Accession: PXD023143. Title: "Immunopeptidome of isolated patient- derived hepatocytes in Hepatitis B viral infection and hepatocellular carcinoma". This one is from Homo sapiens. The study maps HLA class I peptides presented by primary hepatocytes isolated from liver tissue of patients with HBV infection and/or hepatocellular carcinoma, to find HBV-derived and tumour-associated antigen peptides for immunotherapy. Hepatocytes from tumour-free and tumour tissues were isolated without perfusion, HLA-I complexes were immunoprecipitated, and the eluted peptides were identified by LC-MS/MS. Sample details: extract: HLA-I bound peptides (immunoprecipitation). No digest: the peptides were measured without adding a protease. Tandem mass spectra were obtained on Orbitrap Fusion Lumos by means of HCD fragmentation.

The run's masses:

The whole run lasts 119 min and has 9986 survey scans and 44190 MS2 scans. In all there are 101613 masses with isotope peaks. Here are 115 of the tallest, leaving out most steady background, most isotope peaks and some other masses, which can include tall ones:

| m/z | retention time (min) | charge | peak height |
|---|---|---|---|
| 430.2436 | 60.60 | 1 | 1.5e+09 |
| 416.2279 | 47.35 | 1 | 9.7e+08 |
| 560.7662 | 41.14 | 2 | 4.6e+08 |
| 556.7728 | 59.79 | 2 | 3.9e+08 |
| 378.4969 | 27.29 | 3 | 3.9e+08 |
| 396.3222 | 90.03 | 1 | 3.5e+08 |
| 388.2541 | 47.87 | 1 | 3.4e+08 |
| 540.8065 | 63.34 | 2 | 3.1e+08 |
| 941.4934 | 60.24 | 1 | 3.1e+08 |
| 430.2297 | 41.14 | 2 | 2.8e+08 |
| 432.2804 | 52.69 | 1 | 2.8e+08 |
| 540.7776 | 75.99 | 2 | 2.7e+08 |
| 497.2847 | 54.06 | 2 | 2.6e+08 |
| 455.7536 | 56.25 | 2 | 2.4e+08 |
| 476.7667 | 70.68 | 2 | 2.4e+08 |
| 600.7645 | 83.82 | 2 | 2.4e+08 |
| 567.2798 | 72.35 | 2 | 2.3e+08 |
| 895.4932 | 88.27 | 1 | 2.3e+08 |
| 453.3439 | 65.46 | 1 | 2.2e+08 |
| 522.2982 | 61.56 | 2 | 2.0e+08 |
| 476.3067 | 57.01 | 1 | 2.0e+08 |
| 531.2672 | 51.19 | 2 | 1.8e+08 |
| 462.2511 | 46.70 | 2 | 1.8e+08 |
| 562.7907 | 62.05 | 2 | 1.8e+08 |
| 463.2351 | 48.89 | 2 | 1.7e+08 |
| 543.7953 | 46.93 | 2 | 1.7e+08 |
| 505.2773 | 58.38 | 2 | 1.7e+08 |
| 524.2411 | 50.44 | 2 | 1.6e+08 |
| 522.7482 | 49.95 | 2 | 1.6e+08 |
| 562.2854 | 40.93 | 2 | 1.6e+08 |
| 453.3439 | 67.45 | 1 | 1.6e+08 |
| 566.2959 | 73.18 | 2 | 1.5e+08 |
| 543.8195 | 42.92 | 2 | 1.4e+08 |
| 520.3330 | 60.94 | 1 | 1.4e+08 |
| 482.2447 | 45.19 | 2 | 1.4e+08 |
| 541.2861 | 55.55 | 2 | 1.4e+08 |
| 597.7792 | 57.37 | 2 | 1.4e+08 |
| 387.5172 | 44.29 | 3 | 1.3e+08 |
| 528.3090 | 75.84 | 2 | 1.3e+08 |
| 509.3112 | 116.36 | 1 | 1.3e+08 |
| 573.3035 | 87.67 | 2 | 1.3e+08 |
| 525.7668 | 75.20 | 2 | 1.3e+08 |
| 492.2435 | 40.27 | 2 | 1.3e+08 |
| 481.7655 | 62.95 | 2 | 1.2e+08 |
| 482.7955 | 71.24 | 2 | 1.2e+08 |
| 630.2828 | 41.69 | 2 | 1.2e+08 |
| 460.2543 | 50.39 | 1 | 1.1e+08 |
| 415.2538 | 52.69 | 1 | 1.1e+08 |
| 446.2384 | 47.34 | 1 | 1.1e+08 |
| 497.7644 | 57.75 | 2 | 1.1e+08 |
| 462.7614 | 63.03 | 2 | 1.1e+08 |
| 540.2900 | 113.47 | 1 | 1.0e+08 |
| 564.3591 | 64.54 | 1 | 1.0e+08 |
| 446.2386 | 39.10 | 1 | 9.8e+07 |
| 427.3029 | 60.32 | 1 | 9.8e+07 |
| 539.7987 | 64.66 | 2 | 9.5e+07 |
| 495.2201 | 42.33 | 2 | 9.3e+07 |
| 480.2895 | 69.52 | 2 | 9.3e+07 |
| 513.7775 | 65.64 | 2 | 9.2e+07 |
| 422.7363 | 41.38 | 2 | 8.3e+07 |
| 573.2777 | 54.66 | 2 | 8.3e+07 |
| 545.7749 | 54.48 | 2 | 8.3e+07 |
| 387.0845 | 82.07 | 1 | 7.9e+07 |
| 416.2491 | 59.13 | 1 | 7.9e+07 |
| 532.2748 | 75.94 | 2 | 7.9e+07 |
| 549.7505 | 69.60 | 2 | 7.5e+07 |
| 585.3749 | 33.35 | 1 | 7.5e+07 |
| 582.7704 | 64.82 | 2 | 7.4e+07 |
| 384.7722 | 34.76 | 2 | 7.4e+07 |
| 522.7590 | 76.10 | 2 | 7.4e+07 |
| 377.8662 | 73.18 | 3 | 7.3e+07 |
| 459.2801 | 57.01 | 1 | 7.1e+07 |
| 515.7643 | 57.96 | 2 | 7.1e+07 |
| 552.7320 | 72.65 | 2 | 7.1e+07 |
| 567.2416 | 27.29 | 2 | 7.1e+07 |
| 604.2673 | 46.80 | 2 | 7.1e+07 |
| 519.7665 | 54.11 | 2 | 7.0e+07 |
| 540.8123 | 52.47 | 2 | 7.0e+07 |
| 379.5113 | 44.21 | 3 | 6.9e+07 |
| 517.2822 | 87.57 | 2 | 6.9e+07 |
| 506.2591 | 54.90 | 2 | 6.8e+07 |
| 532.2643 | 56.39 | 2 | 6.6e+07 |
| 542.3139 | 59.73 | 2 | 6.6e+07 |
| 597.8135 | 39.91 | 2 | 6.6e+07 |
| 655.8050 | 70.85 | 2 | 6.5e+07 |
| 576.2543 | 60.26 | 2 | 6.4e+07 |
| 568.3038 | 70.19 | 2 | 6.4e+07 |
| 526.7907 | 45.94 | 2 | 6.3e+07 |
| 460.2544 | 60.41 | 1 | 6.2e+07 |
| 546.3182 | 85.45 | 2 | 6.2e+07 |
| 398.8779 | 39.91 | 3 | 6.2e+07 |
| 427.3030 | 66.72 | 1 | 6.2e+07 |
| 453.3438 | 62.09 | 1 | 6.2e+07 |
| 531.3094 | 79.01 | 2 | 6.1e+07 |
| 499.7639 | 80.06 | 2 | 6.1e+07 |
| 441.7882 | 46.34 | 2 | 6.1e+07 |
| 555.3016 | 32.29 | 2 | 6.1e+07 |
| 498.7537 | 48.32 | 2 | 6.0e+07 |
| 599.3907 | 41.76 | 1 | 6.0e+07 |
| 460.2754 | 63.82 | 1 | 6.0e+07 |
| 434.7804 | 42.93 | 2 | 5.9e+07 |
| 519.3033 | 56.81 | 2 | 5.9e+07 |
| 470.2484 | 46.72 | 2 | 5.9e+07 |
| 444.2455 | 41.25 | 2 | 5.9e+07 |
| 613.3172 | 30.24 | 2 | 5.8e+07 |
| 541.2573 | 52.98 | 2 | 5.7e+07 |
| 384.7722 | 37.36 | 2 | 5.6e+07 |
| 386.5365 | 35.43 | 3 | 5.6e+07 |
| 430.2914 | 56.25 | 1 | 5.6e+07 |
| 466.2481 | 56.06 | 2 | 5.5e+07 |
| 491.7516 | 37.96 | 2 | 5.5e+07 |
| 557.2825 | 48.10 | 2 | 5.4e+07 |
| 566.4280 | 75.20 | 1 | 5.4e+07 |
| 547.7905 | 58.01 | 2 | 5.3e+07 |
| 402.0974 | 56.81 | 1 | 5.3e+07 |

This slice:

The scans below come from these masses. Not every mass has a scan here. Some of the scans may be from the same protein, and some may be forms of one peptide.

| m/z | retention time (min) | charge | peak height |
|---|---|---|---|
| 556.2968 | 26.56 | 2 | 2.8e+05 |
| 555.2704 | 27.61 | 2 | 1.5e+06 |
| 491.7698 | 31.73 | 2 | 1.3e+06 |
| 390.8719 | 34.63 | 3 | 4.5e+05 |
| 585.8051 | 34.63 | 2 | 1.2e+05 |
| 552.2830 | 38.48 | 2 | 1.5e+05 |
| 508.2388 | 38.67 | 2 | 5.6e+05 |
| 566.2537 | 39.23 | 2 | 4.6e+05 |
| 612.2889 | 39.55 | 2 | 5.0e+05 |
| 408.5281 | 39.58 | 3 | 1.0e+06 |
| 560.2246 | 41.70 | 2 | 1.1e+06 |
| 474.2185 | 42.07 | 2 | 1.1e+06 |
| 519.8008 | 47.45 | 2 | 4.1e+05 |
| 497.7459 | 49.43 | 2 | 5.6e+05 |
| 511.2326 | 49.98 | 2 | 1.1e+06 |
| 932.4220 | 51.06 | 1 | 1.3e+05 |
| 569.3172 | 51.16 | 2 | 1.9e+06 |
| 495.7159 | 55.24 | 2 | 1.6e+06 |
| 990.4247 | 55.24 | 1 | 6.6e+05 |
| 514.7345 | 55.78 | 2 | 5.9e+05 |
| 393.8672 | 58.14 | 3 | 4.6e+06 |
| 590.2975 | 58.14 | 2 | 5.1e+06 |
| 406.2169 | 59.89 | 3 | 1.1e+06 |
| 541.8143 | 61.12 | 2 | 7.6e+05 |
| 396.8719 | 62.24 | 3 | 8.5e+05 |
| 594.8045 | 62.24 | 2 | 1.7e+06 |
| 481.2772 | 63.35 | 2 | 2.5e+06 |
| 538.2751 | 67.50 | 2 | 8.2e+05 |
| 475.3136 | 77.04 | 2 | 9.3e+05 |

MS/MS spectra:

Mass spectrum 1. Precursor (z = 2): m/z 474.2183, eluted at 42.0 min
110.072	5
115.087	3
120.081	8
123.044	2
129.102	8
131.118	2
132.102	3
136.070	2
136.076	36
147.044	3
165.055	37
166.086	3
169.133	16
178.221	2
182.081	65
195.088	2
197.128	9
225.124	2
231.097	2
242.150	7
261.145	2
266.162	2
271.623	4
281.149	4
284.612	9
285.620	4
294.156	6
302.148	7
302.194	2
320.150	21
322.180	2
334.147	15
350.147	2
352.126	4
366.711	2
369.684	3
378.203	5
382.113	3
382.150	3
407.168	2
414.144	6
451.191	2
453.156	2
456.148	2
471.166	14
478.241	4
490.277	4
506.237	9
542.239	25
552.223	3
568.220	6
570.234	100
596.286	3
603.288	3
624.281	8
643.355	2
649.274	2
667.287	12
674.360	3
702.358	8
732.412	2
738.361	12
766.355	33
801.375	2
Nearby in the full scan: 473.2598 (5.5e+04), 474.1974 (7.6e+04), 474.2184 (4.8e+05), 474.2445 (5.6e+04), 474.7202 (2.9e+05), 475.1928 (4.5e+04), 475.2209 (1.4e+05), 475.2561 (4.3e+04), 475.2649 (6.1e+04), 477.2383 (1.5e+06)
Fragment annotation:
y1	182.081
y2	281.149
y3	378.203
b3	414.144
b4	471.166
b5	570.234
b5++	285.620
b6	667.287
b6++	334.147
b7	766.355
b3-CH4SO	350.147
b4-CH4SO	407.168
b4-H2O	453.156
b5-CH4SO	506.237
b5-H2O	552.223
b6-CH4SO	603.288
b6-H2O	649.274
b7-CH4SO	702.358
a5	542.239
a7	738.361
int. VP-CO	169.133
int. HG	195.088
int. VP	197.128
int. HGV	294.156
imm H	110.072
imm Y	136.076
Best hit: M(ox)EHGVPVY (confident)

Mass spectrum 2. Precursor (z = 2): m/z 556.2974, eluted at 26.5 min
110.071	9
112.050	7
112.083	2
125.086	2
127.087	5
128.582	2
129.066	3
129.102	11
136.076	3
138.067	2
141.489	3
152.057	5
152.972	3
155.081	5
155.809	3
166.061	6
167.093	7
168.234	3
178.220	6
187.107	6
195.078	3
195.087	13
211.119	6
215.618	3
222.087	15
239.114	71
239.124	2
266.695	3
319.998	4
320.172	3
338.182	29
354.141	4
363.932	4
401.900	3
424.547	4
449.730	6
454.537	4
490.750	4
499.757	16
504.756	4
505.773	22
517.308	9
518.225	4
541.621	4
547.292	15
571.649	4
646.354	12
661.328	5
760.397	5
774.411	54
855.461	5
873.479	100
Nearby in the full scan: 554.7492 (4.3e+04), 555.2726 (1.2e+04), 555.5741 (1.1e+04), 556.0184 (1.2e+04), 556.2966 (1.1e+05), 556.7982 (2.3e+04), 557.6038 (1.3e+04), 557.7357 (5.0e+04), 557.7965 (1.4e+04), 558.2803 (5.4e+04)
Fragment annotation:
y4	517.308
y5	646.354
y6	774.411
y7	873.479
y8++	505.773
b2	239.114
b3	338.182
b8++	490.750
y7-H2O	855.461
b3-H2O	320.172
a2	211.119
prec-H2O++	547.292
imm H	110.071
Best hit: THVQEQTRI (confident)

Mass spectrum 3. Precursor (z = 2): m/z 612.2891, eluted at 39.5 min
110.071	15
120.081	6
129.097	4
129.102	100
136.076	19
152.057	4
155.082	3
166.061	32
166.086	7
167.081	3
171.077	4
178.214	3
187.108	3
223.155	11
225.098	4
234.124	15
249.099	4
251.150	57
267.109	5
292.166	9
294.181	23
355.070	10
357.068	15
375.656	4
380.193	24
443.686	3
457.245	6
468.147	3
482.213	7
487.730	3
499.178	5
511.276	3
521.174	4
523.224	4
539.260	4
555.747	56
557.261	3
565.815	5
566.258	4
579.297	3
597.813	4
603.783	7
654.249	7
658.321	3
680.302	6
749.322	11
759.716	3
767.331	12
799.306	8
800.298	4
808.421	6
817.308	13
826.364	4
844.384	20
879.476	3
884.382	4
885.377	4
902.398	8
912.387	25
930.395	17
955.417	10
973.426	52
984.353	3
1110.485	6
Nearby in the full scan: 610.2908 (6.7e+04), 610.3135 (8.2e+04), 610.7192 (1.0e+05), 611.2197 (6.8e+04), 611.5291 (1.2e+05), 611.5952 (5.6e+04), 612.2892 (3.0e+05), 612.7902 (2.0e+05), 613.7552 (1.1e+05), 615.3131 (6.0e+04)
Fragment annotation:
y1	166.086
y2	294.181
y3	457.245
y5	658.321
y7	844.384
y8	973.426
y9	1110.485
y9++	555.747
b2	251.150
b3	380.193
b5	566.258
b6	680.302
b7	767.331
b8	930.395
y8-H2O	955.417
b7-H2O	749.322
b7-NH3++	375.656
b8-H2O	912.387
a2	223.155
a8	902.398
int. HE-H2O	249.099
int. HE	267.109
int. YK	292.166
imm H	110.071
imm F	120.081
imm Y	136.076
Best hit: IHEGENSYKF (confident)

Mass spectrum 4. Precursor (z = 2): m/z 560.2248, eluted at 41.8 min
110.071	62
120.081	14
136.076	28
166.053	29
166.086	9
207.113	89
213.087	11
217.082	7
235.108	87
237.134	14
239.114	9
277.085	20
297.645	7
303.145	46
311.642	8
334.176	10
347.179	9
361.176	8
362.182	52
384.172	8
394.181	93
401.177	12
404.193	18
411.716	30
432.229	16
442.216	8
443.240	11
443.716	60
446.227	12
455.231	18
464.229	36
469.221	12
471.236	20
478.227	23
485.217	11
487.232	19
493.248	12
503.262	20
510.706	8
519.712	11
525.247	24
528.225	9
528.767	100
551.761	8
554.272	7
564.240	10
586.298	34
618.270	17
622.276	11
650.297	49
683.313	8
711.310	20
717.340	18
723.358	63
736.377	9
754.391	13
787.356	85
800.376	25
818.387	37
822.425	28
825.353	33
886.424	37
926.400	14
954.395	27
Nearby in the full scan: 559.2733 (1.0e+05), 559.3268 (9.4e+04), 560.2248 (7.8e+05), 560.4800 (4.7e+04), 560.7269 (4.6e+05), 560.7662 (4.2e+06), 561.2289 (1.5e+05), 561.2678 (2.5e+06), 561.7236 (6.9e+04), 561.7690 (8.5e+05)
Fragment annotation:
y1	166.053
b3	401.177
b4	564.240
b5	711.310
b6	825.353
b7	954.395
y2-H2O	277.085
a2	217.082
a5	683.313
a7	926.400
prec-CH4SO++	528.225
imm F	120.081
imm Y	136.076
Best hit: DERYFNEM(ox) (fairly confident)
Further peaks fit a co-eluting peptide: AYVHM(ox)VTHF (2+), giving y1 166.086, b2 235.108, y2 303.145, b3 334.176, y3 404.193, b4 471.236, y4 503.262, b5 618.270, y5 650.297, b6 717.340, y6 787.356, b7 818.387, y7 886.424

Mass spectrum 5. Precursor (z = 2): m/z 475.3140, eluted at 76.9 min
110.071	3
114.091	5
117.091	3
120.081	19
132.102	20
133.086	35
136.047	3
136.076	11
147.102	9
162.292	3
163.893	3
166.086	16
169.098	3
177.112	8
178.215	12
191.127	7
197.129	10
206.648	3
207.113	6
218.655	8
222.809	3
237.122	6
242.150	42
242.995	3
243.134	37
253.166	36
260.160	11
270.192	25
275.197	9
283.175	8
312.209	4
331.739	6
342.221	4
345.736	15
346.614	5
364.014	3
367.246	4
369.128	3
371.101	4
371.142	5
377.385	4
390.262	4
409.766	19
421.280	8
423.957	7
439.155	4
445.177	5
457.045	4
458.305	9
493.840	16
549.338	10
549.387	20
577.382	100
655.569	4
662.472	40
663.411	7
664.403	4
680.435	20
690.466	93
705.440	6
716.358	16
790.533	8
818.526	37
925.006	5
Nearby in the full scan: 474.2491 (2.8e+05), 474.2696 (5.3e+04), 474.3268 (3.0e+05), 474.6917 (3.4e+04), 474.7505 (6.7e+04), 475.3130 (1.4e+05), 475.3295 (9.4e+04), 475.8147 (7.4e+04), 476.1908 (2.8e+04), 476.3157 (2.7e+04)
Fragment annotation:
y1	132.102
y2	260.160
y6	680.435
b2	270.192
b3	367.246
b5	577.382
b6	690.466
b6++	345.736
b7	818.526
b7++	409.766
y1-H2O	114.091
y2-H2O	242.150
y2-NH3	243.134
y6-NH3	663.411
b2-NH3	253.166
a5	549.387
a6	662.472
a7	790.533
int. PPLL	421.280
int. PPLLQ	549.338
Best hit: LRPPLLQL (confident)

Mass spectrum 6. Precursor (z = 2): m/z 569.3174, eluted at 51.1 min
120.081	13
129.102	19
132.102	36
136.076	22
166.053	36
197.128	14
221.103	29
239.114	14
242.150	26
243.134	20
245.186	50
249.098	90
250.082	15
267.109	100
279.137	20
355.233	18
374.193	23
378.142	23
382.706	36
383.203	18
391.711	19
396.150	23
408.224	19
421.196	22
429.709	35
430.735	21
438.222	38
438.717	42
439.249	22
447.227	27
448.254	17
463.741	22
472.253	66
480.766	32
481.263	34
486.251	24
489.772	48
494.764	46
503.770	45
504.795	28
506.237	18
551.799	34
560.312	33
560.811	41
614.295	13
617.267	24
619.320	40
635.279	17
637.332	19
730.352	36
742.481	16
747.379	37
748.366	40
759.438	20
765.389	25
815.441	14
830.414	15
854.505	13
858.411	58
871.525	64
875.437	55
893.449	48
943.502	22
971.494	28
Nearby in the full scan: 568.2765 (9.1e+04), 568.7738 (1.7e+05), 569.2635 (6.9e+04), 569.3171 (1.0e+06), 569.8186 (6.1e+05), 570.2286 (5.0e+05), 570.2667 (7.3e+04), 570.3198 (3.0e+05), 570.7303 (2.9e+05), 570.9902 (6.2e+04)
Fragment annotation:
y1	132.102
y2	245.186
y6	742.481
y7	871.525
y8++	504.795
b2	267.109
b3	396.150
b5	637.332
b6	765.389
b7	893.449
b7++	447.227
b8++	503.770
y3-H2O	355.233
y7-NH3	854.505
b2-H2O	249.098
b3-H2O	378.142
b4-H2O	506.237
b5-H2O	619.320
b6-H2O	747.379
b6-NH3	748.366
b6-H2O++	374.193
b7-H2O	875.437
b7-H2O++	438.222
b7-NH3++	438.717
b8-H2O++	494.764
a2	239.114
prec-H2O++	560.312
int. LQ	242.150
prec-H2O++ iso1	560.811
Best hit: EHEKLQQLL (confident)

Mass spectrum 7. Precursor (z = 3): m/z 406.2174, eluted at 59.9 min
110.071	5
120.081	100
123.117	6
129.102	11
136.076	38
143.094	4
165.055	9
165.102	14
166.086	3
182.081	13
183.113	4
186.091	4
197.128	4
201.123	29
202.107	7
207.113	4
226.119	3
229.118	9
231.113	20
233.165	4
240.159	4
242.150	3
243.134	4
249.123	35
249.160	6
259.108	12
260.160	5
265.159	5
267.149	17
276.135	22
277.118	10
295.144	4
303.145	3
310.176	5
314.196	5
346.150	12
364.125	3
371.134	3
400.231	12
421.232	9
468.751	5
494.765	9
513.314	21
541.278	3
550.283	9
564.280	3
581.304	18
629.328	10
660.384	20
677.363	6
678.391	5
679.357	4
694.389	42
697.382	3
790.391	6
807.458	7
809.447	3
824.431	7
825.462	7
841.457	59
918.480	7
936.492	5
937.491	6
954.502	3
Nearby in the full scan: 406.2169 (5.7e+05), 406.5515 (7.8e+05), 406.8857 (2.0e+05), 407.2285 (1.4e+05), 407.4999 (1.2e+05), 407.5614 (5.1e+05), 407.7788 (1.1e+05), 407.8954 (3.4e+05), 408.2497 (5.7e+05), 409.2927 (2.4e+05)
Fragment annotation:
y1	182.081
y2	310.176
y4	581.304
y5	694.389
y6	841.457
y6++	421.232
y7++	494.765
b2	229.118
y4-NH3	564.280
y5-NH3	677.363
y6-NH3	824.431
y8-H2O++	550.283
a2	201.123
int. EF-CO	249.123
int. EF-H2O	259.108
int. FF-CO	267.149
int. EF	277.118
int. FF	295.144
int. RDK	400.231
int. IRDK	513.314
imm F	120.081
imm Y	136.076
Best hit: VEFFIRDKY (confident)

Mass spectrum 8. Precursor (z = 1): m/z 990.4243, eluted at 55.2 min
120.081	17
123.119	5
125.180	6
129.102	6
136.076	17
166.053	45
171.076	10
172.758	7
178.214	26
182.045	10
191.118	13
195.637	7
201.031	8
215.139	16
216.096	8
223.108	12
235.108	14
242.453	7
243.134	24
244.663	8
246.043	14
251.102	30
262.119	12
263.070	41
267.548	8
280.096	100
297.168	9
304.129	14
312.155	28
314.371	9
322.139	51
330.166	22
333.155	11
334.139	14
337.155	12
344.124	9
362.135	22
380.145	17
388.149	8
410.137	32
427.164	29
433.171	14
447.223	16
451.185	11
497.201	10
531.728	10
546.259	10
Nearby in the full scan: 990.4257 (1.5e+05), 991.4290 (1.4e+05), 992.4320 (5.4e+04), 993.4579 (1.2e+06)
Fragment annotation:
y1	166.053
y2	280.096
y3	427.164
b2	243.134
b3	330.166
y2-CH4SO	216.096
b5-H2O	546.259
a2	215.139
int. SYA-H2O	304.129
int. SYA	322.139
int. AFN	333.155
int. ESY-H2O	362.135
int. ESY	380.145
int. ESYA	451.185
imm F	120.081
imm Y	136.076
Best hit: LESYAFNM(ox) (fairly confident)

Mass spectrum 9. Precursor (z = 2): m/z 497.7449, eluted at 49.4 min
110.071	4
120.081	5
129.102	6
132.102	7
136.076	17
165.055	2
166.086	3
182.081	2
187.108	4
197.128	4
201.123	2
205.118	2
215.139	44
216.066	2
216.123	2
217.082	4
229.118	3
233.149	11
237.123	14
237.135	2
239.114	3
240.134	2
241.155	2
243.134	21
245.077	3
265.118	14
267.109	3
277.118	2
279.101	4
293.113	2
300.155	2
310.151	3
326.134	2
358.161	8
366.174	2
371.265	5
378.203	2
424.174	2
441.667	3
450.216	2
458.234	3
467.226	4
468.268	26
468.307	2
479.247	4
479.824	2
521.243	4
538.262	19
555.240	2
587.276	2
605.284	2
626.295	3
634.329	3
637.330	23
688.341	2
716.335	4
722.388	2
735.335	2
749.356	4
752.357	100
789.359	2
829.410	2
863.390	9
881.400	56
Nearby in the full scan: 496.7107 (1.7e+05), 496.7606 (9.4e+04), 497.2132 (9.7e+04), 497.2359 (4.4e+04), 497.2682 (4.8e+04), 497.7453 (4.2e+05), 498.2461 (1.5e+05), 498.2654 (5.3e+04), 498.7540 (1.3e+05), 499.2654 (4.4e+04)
Fragment annotation:
y1	166.086
y4	538.262
y5	637.330
y6	752.357
y7	881.400
b2	243.134
b3	358.161
b7	829.410
y2-H2O	277.118
y6-NH3	735.335
y7-H2O	863.390
a2	215.139
int. VS	187.108
int. ED-CO	217.082
int. ED	245.077
int. DVSR	458.234
imm F	120.081
Best hit: IEDVSREF (confident)
Further peaks fit a co-eluting peptide: THAPNLDNI (2+), giving y1 132.102, b2 239.114, b3 310.151, b5 521.243, b6 634.329, b7 749.356

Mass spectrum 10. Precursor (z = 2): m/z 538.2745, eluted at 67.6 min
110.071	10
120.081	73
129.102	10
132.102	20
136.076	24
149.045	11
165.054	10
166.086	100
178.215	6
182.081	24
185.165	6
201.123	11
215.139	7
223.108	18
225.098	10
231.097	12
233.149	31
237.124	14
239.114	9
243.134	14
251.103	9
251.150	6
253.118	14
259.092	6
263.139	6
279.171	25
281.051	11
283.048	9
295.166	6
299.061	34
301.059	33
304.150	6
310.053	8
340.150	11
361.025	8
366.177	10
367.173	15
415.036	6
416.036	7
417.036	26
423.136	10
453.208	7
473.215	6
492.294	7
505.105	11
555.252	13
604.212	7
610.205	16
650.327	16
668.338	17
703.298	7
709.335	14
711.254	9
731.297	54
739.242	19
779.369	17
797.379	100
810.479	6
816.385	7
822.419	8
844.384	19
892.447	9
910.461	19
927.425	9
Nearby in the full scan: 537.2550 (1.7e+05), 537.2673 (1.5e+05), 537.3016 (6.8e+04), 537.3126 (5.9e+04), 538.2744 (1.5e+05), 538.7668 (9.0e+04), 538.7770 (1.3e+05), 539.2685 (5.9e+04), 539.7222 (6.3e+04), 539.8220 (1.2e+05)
Fragment annotation:
y1	166.086
y2	279.171
b2	239.114
b3	367.173
b5	555.252
b6	668.338
b7	797.379
b8	910.461
b6-H2O	650.327
b7-H2O	779.369
b8-H2O	892.447
imm H	110.071
imm F	120.081
Best hit: THQTSLELF (confident)

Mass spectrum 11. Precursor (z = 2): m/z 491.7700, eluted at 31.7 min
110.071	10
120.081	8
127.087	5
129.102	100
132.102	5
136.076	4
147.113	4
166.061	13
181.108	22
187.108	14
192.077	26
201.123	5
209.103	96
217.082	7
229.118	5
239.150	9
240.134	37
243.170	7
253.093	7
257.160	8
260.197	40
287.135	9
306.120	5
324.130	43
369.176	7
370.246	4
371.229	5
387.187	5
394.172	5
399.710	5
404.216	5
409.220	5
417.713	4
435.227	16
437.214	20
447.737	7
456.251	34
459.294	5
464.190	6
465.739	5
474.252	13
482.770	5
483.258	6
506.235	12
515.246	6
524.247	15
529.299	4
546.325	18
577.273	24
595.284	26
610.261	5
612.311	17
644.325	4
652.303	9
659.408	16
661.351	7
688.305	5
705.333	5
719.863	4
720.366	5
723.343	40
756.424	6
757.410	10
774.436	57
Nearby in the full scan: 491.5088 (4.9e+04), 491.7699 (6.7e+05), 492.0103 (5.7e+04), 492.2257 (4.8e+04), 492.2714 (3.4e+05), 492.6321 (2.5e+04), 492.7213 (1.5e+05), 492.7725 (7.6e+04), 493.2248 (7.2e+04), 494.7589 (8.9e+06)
Fragment annotation:
y1	147.113
y2	260.197
y6	659.408
b3	324.130
b6	595.284
b7	723.343
y1-H2O	129.102
y2-NH3	243.170
y3-H2O	370.246
y3-NH3	371.229
b3-H2O	306.120
b5-H2O	464.190
b6-H2O	577.273
b7-H2O	705.333
prec-NH3++	483.258
imm H	110.071
Best hit: HEGGTIQLK (confident)

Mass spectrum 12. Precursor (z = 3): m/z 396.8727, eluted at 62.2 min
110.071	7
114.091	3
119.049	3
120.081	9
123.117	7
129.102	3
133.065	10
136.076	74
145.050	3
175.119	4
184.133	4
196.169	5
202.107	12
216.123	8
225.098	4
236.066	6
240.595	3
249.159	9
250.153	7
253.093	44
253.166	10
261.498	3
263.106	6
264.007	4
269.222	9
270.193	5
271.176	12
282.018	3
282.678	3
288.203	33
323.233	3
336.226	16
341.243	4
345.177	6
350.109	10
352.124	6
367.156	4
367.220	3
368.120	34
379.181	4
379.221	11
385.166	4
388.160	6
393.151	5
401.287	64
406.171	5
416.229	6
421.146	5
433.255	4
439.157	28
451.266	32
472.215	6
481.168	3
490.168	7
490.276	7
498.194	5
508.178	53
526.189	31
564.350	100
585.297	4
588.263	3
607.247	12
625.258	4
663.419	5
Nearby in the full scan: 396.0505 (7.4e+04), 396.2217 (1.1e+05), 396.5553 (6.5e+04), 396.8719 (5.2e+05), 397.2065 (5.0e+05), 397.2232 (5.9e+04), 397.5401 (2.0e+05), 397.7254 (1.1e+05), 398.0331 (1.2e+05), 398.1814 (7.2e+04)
Fragment annotation:
y2	288.203
y3	401.287
y4	564.350
y4++	282.678
y5	663.419
b2	253.093
b3	368.120
b4	439.157
b5	526.189
b6	625.258
y1-H2O	114.091
y2-H2O	270.193
y2-NH3	271.176
y6-NH3++	367.220
b3-H2O	350.109
b4-H2O	421.146
b5-H2O	508.178
b6-H2O	607.247
a2	225.098
a5	498.194
int. YLR	433.255
imm H	110.071
imm Y	136.076
Best hit: DHDASVYLRL (confident)

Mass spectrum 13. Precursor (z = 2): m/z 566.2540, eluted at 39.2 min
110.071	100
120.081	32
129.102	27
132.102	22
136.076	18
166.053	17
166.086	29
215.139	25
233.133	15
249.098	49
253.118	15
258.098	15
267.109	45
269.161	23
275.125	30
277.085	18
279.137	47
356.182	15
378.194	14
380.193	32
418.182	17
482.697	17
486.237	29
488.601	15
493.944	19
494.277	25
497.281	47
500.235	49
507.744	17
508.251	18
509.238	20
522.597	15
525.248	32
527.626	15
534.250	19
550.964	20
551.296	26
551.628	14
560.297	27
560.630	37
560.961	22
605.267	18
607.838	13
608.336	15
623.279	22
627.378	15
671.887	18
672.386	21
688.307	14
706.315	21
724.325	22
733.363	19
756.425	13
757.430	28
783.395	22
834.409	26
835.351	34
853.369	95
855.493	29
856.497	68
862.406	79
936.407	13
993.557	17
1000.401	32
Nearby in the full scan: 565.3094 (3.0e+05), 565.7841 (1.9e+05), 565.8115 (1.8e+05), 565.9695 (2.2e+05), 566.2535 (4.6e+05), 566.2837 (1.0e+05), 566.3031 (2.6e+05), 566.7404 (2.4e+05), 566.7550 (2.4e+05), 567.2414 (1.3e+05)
Fragment annotation:
y1	132.102
y2	279.137
b2	267.109
b3	380.193
b4	508.251
b5	623.279
b6	724.325
b7	853.369
b8	1000.401
y2-CH4SO	215.139
b2-H2O	249.098
b5-H2O	605.267
b6-H2O	706.315
b7-H2O	835.351
b7-H2O++	418.182
b8-CH4SO	936.407
prec-CH4SO++	534.250
imm H	110.071
Best hit: EHIQDTEM(ox)I (confident)

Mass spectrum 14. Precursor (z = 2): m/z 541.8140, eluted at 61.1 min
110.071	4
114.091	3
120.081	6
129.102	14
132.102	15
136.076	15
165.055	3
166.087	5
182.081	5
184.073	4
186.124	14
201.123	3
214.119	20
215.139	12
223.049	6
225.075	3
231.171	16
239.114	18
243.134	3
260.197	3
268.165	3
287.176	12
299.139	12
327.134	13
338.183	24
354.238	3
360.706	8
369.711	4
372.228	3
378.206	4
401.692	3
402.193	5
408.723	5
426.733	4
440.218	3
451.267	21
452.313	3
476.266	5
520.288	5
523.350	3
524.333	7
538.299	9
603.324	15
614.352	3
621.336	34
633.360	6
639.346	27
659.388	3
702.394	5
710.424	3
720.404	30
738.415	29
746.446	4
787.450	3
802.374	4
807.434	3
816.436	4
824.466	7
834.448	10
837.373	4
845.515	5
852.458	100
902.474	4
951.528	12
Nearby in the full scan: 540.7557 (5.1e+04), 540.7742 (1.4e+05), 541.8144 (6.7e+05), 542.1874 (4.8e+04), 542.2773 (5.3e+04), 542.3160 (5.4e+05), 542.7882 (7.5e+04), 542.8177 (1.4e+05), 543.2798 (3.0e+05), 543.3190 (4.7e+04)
Fragment annotation:
y1	132.102
y2	231.171
b2	239.114
b3	338.183
b4	451.267
b5	538.299
b6	639.346
b7	738.415
b7++	369.711
b8	852.458
b8++	426.733
b9	951.528
b9++	476.266
y1-H2O	114.091
y6-H2O	614.352
b5-H2O	520.288
b6-H2O	621.336
b7-H2O	720.404
b7-H2O++	360.706
b8-H2O	834.448
a7	710.424
a8	824.466
int. VN-CO	186.124
int. LS	201.123
int. VN	214.119
imm H	110.071
Best hit: THVLSTVNVI (confident)

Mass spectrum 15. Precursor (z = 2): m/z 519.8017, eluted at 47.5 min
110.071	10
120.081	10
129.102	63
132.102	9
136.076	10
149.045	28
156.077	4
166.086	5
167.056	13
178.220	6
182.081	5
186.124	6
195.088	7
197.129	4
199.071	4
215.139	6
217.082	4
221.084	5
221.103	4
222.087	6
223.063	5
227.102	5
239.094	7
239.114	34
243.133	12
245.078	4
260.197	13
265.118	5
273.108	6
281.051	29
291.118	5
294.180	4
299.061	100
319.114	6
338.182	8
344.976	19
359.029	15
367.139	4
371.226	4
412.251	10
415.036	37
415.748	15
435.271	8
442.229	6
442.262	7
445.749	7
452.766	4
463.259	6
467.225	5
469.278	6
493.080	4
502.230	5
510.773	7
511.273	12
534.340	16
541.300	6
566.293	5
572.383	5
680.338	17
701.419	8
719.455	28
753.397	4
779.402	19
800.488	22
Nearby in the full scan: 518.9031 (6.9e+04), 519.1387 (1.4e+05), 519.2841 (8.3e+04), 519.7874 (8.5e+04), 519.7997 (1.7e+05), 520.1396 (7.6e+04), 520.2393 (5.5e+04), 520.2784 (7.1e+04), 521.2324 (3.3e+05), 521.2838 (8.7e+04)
Fragment annotation:
y1	132.102
y2	260.197
y6	701.419
y7	800.488
y8++	469.278
b2	239.114
b3	338.182
b4	467.225
b5	566.293
b6	680.338
b7	779.402
b2-H2O	221.103
int. VEVN	442.229
imm H	110.071
Best hit: THVEVNVKI (confident)

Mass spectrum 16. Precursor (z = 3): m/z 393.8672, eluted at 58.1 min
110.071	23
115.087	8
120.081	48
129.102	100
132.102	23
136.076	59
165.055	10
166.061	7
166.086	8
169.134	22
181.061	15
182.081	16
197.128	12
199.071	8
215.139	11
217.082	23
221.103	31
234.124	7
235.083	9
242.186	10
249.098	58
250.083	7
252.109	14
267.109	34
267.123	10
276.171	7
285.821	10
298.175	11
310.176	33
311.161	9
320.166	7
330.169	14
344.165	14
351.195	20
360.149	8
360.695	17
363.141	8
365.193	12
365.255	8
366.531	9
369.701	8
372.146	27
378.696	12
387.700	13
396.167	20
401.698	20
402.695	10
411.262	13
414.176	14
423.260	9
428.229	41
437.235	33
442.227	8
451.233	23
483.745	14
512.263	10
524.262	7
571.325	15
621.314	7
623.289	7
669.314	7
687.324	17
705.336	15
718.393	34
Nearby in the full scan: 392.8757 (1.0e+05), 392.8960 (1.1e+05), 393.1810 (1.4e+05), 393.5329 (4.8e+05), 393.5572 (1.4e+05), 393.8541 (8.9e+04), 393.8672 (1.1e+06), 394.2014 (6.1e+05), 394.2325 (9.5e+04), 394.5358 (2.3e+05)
Fragment annotation:
y1	132.102
b2	267.109
b3	414.176
b5	705.336
b6++	401.698
b7++	451.233
y2-CH4SO	215.139
y4-CH4SO	411.262
b2-H2O	249.098
b3-H2O	396.167
b4-H2O	524.262
b5-H2O	687.324
b5-H2O++	344.165
b7-H2O++	442.227
imm H	110.071
imm F	120.081
imm Y	136.076
Best hit: EHFKYPVM(ox)I (confident)

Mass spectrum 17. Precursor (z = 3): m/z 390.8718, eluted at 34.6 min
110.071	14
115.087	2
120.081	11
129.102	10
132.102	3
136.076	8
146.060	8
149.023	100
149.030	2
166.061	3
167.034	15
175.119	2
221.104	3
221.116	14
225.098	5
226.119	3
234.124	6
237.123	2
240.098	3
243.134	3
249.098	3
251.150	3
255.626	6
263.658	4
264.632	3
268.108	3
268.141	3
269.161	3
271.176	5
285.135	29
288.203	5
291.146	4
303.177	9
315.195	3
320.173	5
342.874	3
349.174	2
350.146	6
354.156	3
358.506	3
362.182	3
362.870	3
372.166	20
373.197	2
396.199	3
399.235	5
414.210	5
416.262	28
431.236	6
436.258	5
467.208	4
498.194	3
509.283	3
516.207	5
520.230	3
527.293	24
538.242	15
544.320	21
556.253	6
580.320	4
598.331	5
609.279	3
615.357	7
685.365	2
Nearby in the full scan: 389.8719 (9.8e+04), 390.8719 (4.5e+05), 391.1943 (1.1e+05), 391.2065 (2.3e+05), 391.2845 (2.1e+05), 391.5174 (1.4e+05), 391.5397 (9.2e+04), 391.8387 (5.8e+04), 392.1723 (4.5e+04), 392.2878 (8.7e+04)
Fragment annotation:
y1	132.102
y2	288.203
y3	416.262
y4	544.320
y5	615.357
b2	285.135
b3	372.166
b5	556.253
y2-NH3	271.176
y3-NH3	399.235
y4-NH3	527.293
y5-NH3	598.331
y6-NH3	685.365
b3-H2O	354.156
b5-H2O	538.242
b6-H2O	609.279
int. HS	225.098
imm H	110.071
imm F	120.081
Best hit: FHSPSAQQRL (confident)

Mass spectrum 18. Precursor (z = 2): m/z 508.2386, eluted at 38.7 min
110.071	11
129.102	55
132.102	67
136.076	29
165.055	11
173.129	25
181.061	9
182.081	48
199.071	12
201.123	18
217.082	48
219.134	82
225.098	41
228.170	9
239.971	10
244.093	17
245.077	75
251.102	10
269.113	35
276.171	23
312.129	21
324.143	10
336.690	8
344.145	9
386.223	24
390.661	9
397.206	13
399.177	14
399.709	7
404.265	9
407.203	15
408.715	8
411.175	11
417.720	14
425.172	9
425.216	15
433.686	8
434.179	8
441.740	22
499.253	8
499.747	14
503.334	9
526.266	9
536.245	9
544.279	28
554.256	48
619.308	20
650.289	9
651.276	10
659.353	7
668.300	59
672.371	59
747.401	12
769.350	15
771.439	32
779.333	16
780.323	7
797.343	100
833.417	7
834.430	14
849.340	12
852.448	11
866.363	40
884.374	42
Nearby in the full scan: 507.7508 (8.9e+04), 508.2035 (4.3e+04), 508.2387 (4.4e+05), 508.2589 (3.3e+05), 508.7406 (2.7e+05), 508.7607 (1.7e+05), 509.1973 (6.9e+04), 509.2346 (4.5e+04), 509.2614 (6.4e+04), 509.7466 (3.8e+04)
Fragment annotation:
y1	132.102
y2	219.134
b2	225.098
b3	312.129
b4	425.216
b5	554.256
b6	668.300
b7	797.343
b7++	399.177
b8	884.374
y2-H2O	201.123
b4-H2O	407.203
b5-H2O	536.245
b6-H2O	650.289
b6-NH3	651.276
b7-H2O	779.333
b7-NH3	780.323
b7-NH3++	390.661
b8-H2O	866.363
b8-H2O++	433.686
b8-NH3++	434.179
a5	526.266
a7	769.350
int. ES-H2O	199.071
int. ES	217.082
int. EN	244.093
imm H	110.071
Best hit: SHSLENESI (confident)
Further peaks fit a co-eluting peptide: DEVKFKSY (2+), giving y1 182.081, b2 245.077, y2 269.113, b3 344.145, y3 397.206, y4 544.279, b5 619.308, y5 672.371, b6 747.401, y6 771.439, b7 834.430

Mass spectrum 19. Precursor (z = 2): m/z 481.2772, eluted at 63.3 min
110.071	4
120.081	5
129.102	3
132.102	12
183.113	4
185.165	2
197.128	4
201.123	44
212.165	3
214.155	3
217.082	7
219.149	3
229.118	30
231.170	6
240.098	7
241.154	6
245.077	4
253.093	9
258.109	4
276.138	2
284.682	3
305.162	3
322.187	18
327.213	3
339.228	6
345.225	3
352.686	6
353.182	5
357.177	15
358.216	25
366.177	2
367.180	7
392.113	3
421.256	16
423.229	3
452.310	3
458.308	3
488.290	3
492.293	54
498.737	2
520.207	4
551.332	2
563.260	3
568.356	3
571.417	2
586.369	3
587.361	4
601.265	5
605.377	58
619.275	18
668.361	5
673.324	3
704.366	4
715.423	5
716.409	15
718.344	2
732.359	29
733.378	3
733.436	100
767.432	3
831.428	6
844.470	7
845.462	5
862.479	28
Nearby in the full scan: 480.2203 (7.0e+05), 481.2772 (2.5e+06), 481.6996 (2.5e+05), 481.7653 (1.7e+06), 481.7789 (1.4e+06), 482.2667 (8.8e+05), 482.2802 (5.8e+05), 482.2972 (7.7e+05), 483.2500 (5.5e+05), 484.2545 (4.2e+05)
Fragment annotation:
y2	322.187
y3	421.256
y4	492.293
y5	605.377
y6	733.436
y7	862.479
b2	229.118
b3	357.177
y2-NH3	305.162
y6-NH3	716.409
y7-H2O	844.470
y7-NH3++	423.229
a2	201.123
int. EQ-H2O	240.098
int. EQ	258.109
int. AVR	327.213
imm F	120.081
Best hit: VEQLAVRF (confident)
Further peaks fit a co-eluting peptide: DEM(ox)KVLVL (2+), giving y1 132.102, y2 231.170, b2 245.077, b3 392.113, b4 520.207, y5 571.417, b5 619.275, b6 732.359, b7 831.428

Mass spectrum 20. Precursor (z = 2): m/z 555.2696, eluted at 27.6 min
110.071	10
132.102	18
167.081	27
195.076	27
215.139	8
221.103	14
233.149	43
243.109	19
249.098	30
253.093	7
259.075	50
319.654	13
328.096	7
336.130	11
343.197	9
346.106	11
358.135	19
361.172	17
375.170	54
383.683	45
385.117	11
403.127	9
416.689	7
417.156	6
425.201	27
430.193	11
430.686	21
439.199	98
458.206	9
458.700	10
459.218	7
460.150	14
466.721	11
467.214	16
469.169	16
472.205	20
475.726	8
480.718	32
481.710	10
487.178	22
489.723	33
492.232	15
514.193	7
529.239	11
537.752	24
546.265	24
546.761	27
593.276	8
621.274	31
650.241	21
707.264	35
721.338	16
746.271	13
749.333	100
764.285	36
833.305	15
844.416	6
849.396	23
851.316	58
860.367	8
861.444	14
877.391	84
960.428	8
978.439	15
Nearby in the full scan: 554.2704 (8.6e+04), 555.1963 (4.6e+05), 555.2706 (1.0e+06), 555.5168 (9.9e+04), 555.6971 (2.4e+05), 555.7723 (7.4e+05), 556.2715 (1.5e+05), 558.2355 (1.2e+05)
Fragment annotation:
y1	132.102
y2	233.149
y7	861.444
b2	249.098
b3	336.130
b4	492.232
b5	621.274
b6	749.333
b6++	375.170
b7	877.391
b7++	439.199
b8	978.439
b8++	489.723
y2-H2O	215.139
y3-H2O	343.197
y7-NH3	844.416
b7-NH3	860.367
b7-H2O++	430.193
b7-NH3++	430.686
b8-H2O	960.428
b8-H2O++	480.718
a2	221.103
a5	593.276
a6	721.338
a7	849.396
prec-H2O++	546.265
prec-NH3++	546.761
imm H	110.071
Best hit: (pyro)-QHSREQQTL (confident)

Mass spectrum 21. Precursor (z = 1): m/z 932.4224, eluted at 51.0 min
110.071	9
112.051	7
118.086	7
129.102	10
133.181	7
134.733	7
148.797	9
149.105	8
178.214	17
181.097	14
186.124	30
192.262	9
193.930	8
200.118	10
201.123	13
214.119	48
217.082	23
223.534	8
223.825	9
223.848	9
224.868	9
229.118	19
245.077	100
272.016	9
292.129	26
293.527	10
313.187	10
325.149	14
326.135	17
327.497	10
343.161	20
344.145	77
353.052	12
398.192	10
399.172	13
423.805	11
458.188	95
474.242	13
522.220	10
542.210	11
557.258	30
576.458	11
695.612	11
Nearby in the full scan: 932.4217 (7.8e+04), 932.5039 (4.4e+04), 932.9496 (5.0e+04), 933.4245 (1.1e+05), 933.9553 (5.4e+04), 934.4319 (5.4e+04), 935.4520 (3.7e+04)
Fragment annotation:
y1	118.086
b2	245.077
b3	344.145
b4	458.188
b5	557.258
y2-H2O	229.118
a2	217.082
int. VN-CO	186.124
int. VN	214.119
int. VNV	313.187
int. EVN-H2O	325.149
int. EVN	343.161
Best hit: DEVNVEEV (fairly confident); or DLDNVLED (doubtful)
The evidence is split between these peptides.

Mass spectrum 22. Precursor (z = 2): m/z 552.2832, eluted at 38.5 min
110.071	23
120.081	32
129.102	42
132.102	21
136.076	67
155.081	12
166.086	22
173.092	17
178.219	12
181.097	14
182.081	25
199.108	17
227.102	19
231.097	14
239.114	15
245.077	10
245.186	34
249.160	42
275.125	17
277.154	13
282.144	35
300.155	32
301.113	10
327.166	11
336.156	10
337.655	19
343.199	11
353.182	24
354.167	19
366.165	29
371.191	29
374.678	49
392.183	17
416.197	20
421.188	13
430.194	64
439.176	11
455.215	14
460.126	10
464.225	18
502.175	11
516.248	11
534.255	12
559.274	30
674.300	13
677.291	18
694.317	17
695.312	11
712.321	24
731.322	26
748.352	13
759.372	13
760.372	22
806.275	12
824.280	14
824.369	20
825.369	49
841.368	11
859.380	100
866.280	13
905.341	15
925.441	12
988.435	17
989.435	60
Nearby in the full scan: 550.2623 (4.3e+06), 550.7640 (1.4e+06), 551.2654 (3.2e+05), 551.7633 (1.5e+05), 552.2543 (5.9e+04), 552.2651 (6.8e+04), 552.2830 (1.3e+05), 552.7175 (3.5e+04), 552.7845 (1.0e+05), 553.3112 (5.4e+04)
Fragment annotation:
y1	132.102
y2	245.186
b2	275.125
b5	559.274
b6	674.300
b6++	337.655
b7	731.322
b7++	366.165
b8	859.380
b8++	430.194
b8-H2O	841.368
b8-H2O++	421.188
int. GQD	301.113
imm H	110.071
Best hit: HHVGQDGQLL (confident)

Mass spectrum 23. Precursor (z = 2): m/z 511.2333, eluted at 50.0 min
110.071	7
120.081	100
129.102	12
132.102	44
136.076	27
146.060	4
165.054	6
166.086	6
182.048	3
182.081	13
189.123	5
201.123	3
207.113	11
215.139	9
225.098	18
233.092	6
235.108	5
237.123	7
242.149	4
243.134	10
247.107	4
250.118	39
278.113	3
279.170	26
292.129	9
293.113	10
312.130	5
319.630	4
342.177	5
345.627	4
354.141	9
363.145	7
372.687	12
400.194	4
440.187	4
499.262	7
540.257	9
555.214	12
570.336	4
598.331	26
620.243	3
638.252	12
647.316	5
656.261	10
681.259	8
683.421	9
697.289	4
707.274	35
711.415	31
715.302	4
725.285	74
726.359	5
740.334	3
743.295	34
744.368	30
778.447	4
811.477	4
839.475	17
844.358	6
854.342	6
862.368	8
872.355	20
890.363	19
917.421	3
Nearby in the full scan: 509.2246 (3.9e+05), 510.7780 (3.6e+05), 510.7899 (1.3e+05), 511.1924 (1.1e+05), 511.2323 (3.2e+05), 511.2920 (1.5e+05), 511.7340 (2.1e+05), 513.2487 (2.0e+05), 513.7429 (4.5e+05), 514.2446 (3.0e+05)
Fragment annotation:
y1	132.102
y2	279.170
b2	225.098
b3	312.130
b4	440.187
b5	555.214
b5++	278.113
b6	656.261
b7	743.295
b8	890.363
b6-H2O	638.252
b6-H2O++	319.630
b7-H2O	725.285
b7-H2O++	363.145
b8-H2O	872.355
a7	715.302
a8	862.368
int. SF-CO	207.113
int. SF	235.108
imm H	110.071
imm F	120.081
Best hit: SHSQDTSFL (confident)

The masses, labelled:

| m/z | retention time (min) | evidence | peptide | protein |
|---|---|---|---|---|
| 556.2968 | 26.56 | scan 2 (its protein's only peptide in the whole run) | THVQEQTRI | ITGA2B (rests on one peptide) |
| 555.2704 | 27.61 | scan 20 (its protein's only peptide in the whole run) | (pyro)-QHSREQQTL | HK3 (rests on one peptide) |
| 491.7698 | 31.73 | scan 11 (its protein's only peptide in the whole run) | HEGGTIQLK | TRO (rests on one peptide) |
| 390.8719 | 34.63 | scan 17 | FHSPSAQQRL | KIF13B |
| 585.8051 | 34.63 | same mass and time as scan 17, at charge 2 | FHSPSAQQRL | KIF13B |
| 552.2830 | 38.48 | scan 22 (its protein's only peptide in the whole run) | HHVGQDGQLL | BANP (rests on one peptide) |
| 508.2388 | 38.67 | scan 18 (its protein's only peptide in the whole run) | SHSLENESI | MTM1 (rests on one peptide) |
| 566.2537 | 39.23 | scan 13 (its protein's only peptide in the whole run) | EHIQDTEM(ox)I | RTKN (rests on one peptide) |
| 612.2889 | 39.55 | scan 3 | IHEGENSYKF | ZNF460 |
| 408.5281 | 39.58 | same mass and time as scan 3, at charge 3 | IHEGENSYKF | ZNF460 |
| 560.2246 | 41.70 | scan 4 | DERYFNEM(ox) | CCDC6 |
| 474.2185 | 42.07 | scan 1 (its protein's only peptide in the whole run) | M(ox)EHGVPVY | KDM5A (rests on one peptide) |
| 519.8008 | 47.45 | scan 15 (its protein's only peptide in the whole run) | THVEVNVKI | NTN4 (rests on one peptide) |
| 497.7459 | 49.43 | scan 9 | IEDVSREF | ASS1 |
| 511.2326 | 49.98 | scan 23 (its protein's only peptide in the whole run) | SHSQDTSFL | C8A (rests on one peptide) |
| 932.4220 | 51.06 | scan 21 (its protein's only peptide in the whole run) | DEVNVEEV | CDO1 (rests on one peptide) |
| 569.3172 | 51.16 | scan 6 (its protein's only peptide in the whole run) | EHEKLQQLL | RRP36 (rests on one peptide) |
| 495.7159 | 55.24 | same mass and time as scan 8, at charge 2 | LESYAFNM(ox) | HSPA8 (or a close relative) |
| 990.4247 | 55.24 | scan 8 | LESYAFNM(ox) | HSPA8 (or a close relative) |
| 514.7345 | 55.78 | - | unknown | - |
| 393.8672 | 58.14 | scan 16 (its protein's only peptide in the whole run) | EHFKYPVM(ox)I | ENOSF1 (rests on one peptide) |
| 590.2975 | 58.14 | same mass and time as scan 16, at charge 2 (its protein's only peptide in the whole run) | EHFKYPVM(ox)I | ENOSF1 (rests on one peptide) |
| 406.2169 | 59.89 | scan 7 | VEFFIRDKY | SMAP1 |
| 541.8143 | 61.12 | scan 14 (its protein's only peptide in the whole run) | THVLSTVNVI | ADGRF5 (rests on one peptide) |
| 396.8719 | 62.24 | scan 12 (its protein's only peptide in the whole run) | DHDASVYLRL | SARDH (rests on one peptide) |
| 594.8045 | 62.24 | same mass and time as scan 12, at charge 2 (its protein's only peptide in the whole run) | DHDASVYLRL | SARDH (rests on one peptide) |
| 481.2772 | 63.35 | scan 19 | VEQLAVRF | RANBP2 |
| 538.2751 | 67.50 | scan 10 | THQTSLELF | ASS1 |
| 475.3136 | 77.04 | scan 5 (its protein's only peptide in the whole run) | LRPPLLQL | LYL1 (rests on one peptide) |

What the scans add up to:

- Scans 9 and 10: 2 peptides of Argininosuccinate synthase (ASS1, P00966). These scans cover residues 61-68 and 243-251 of its 412 residues.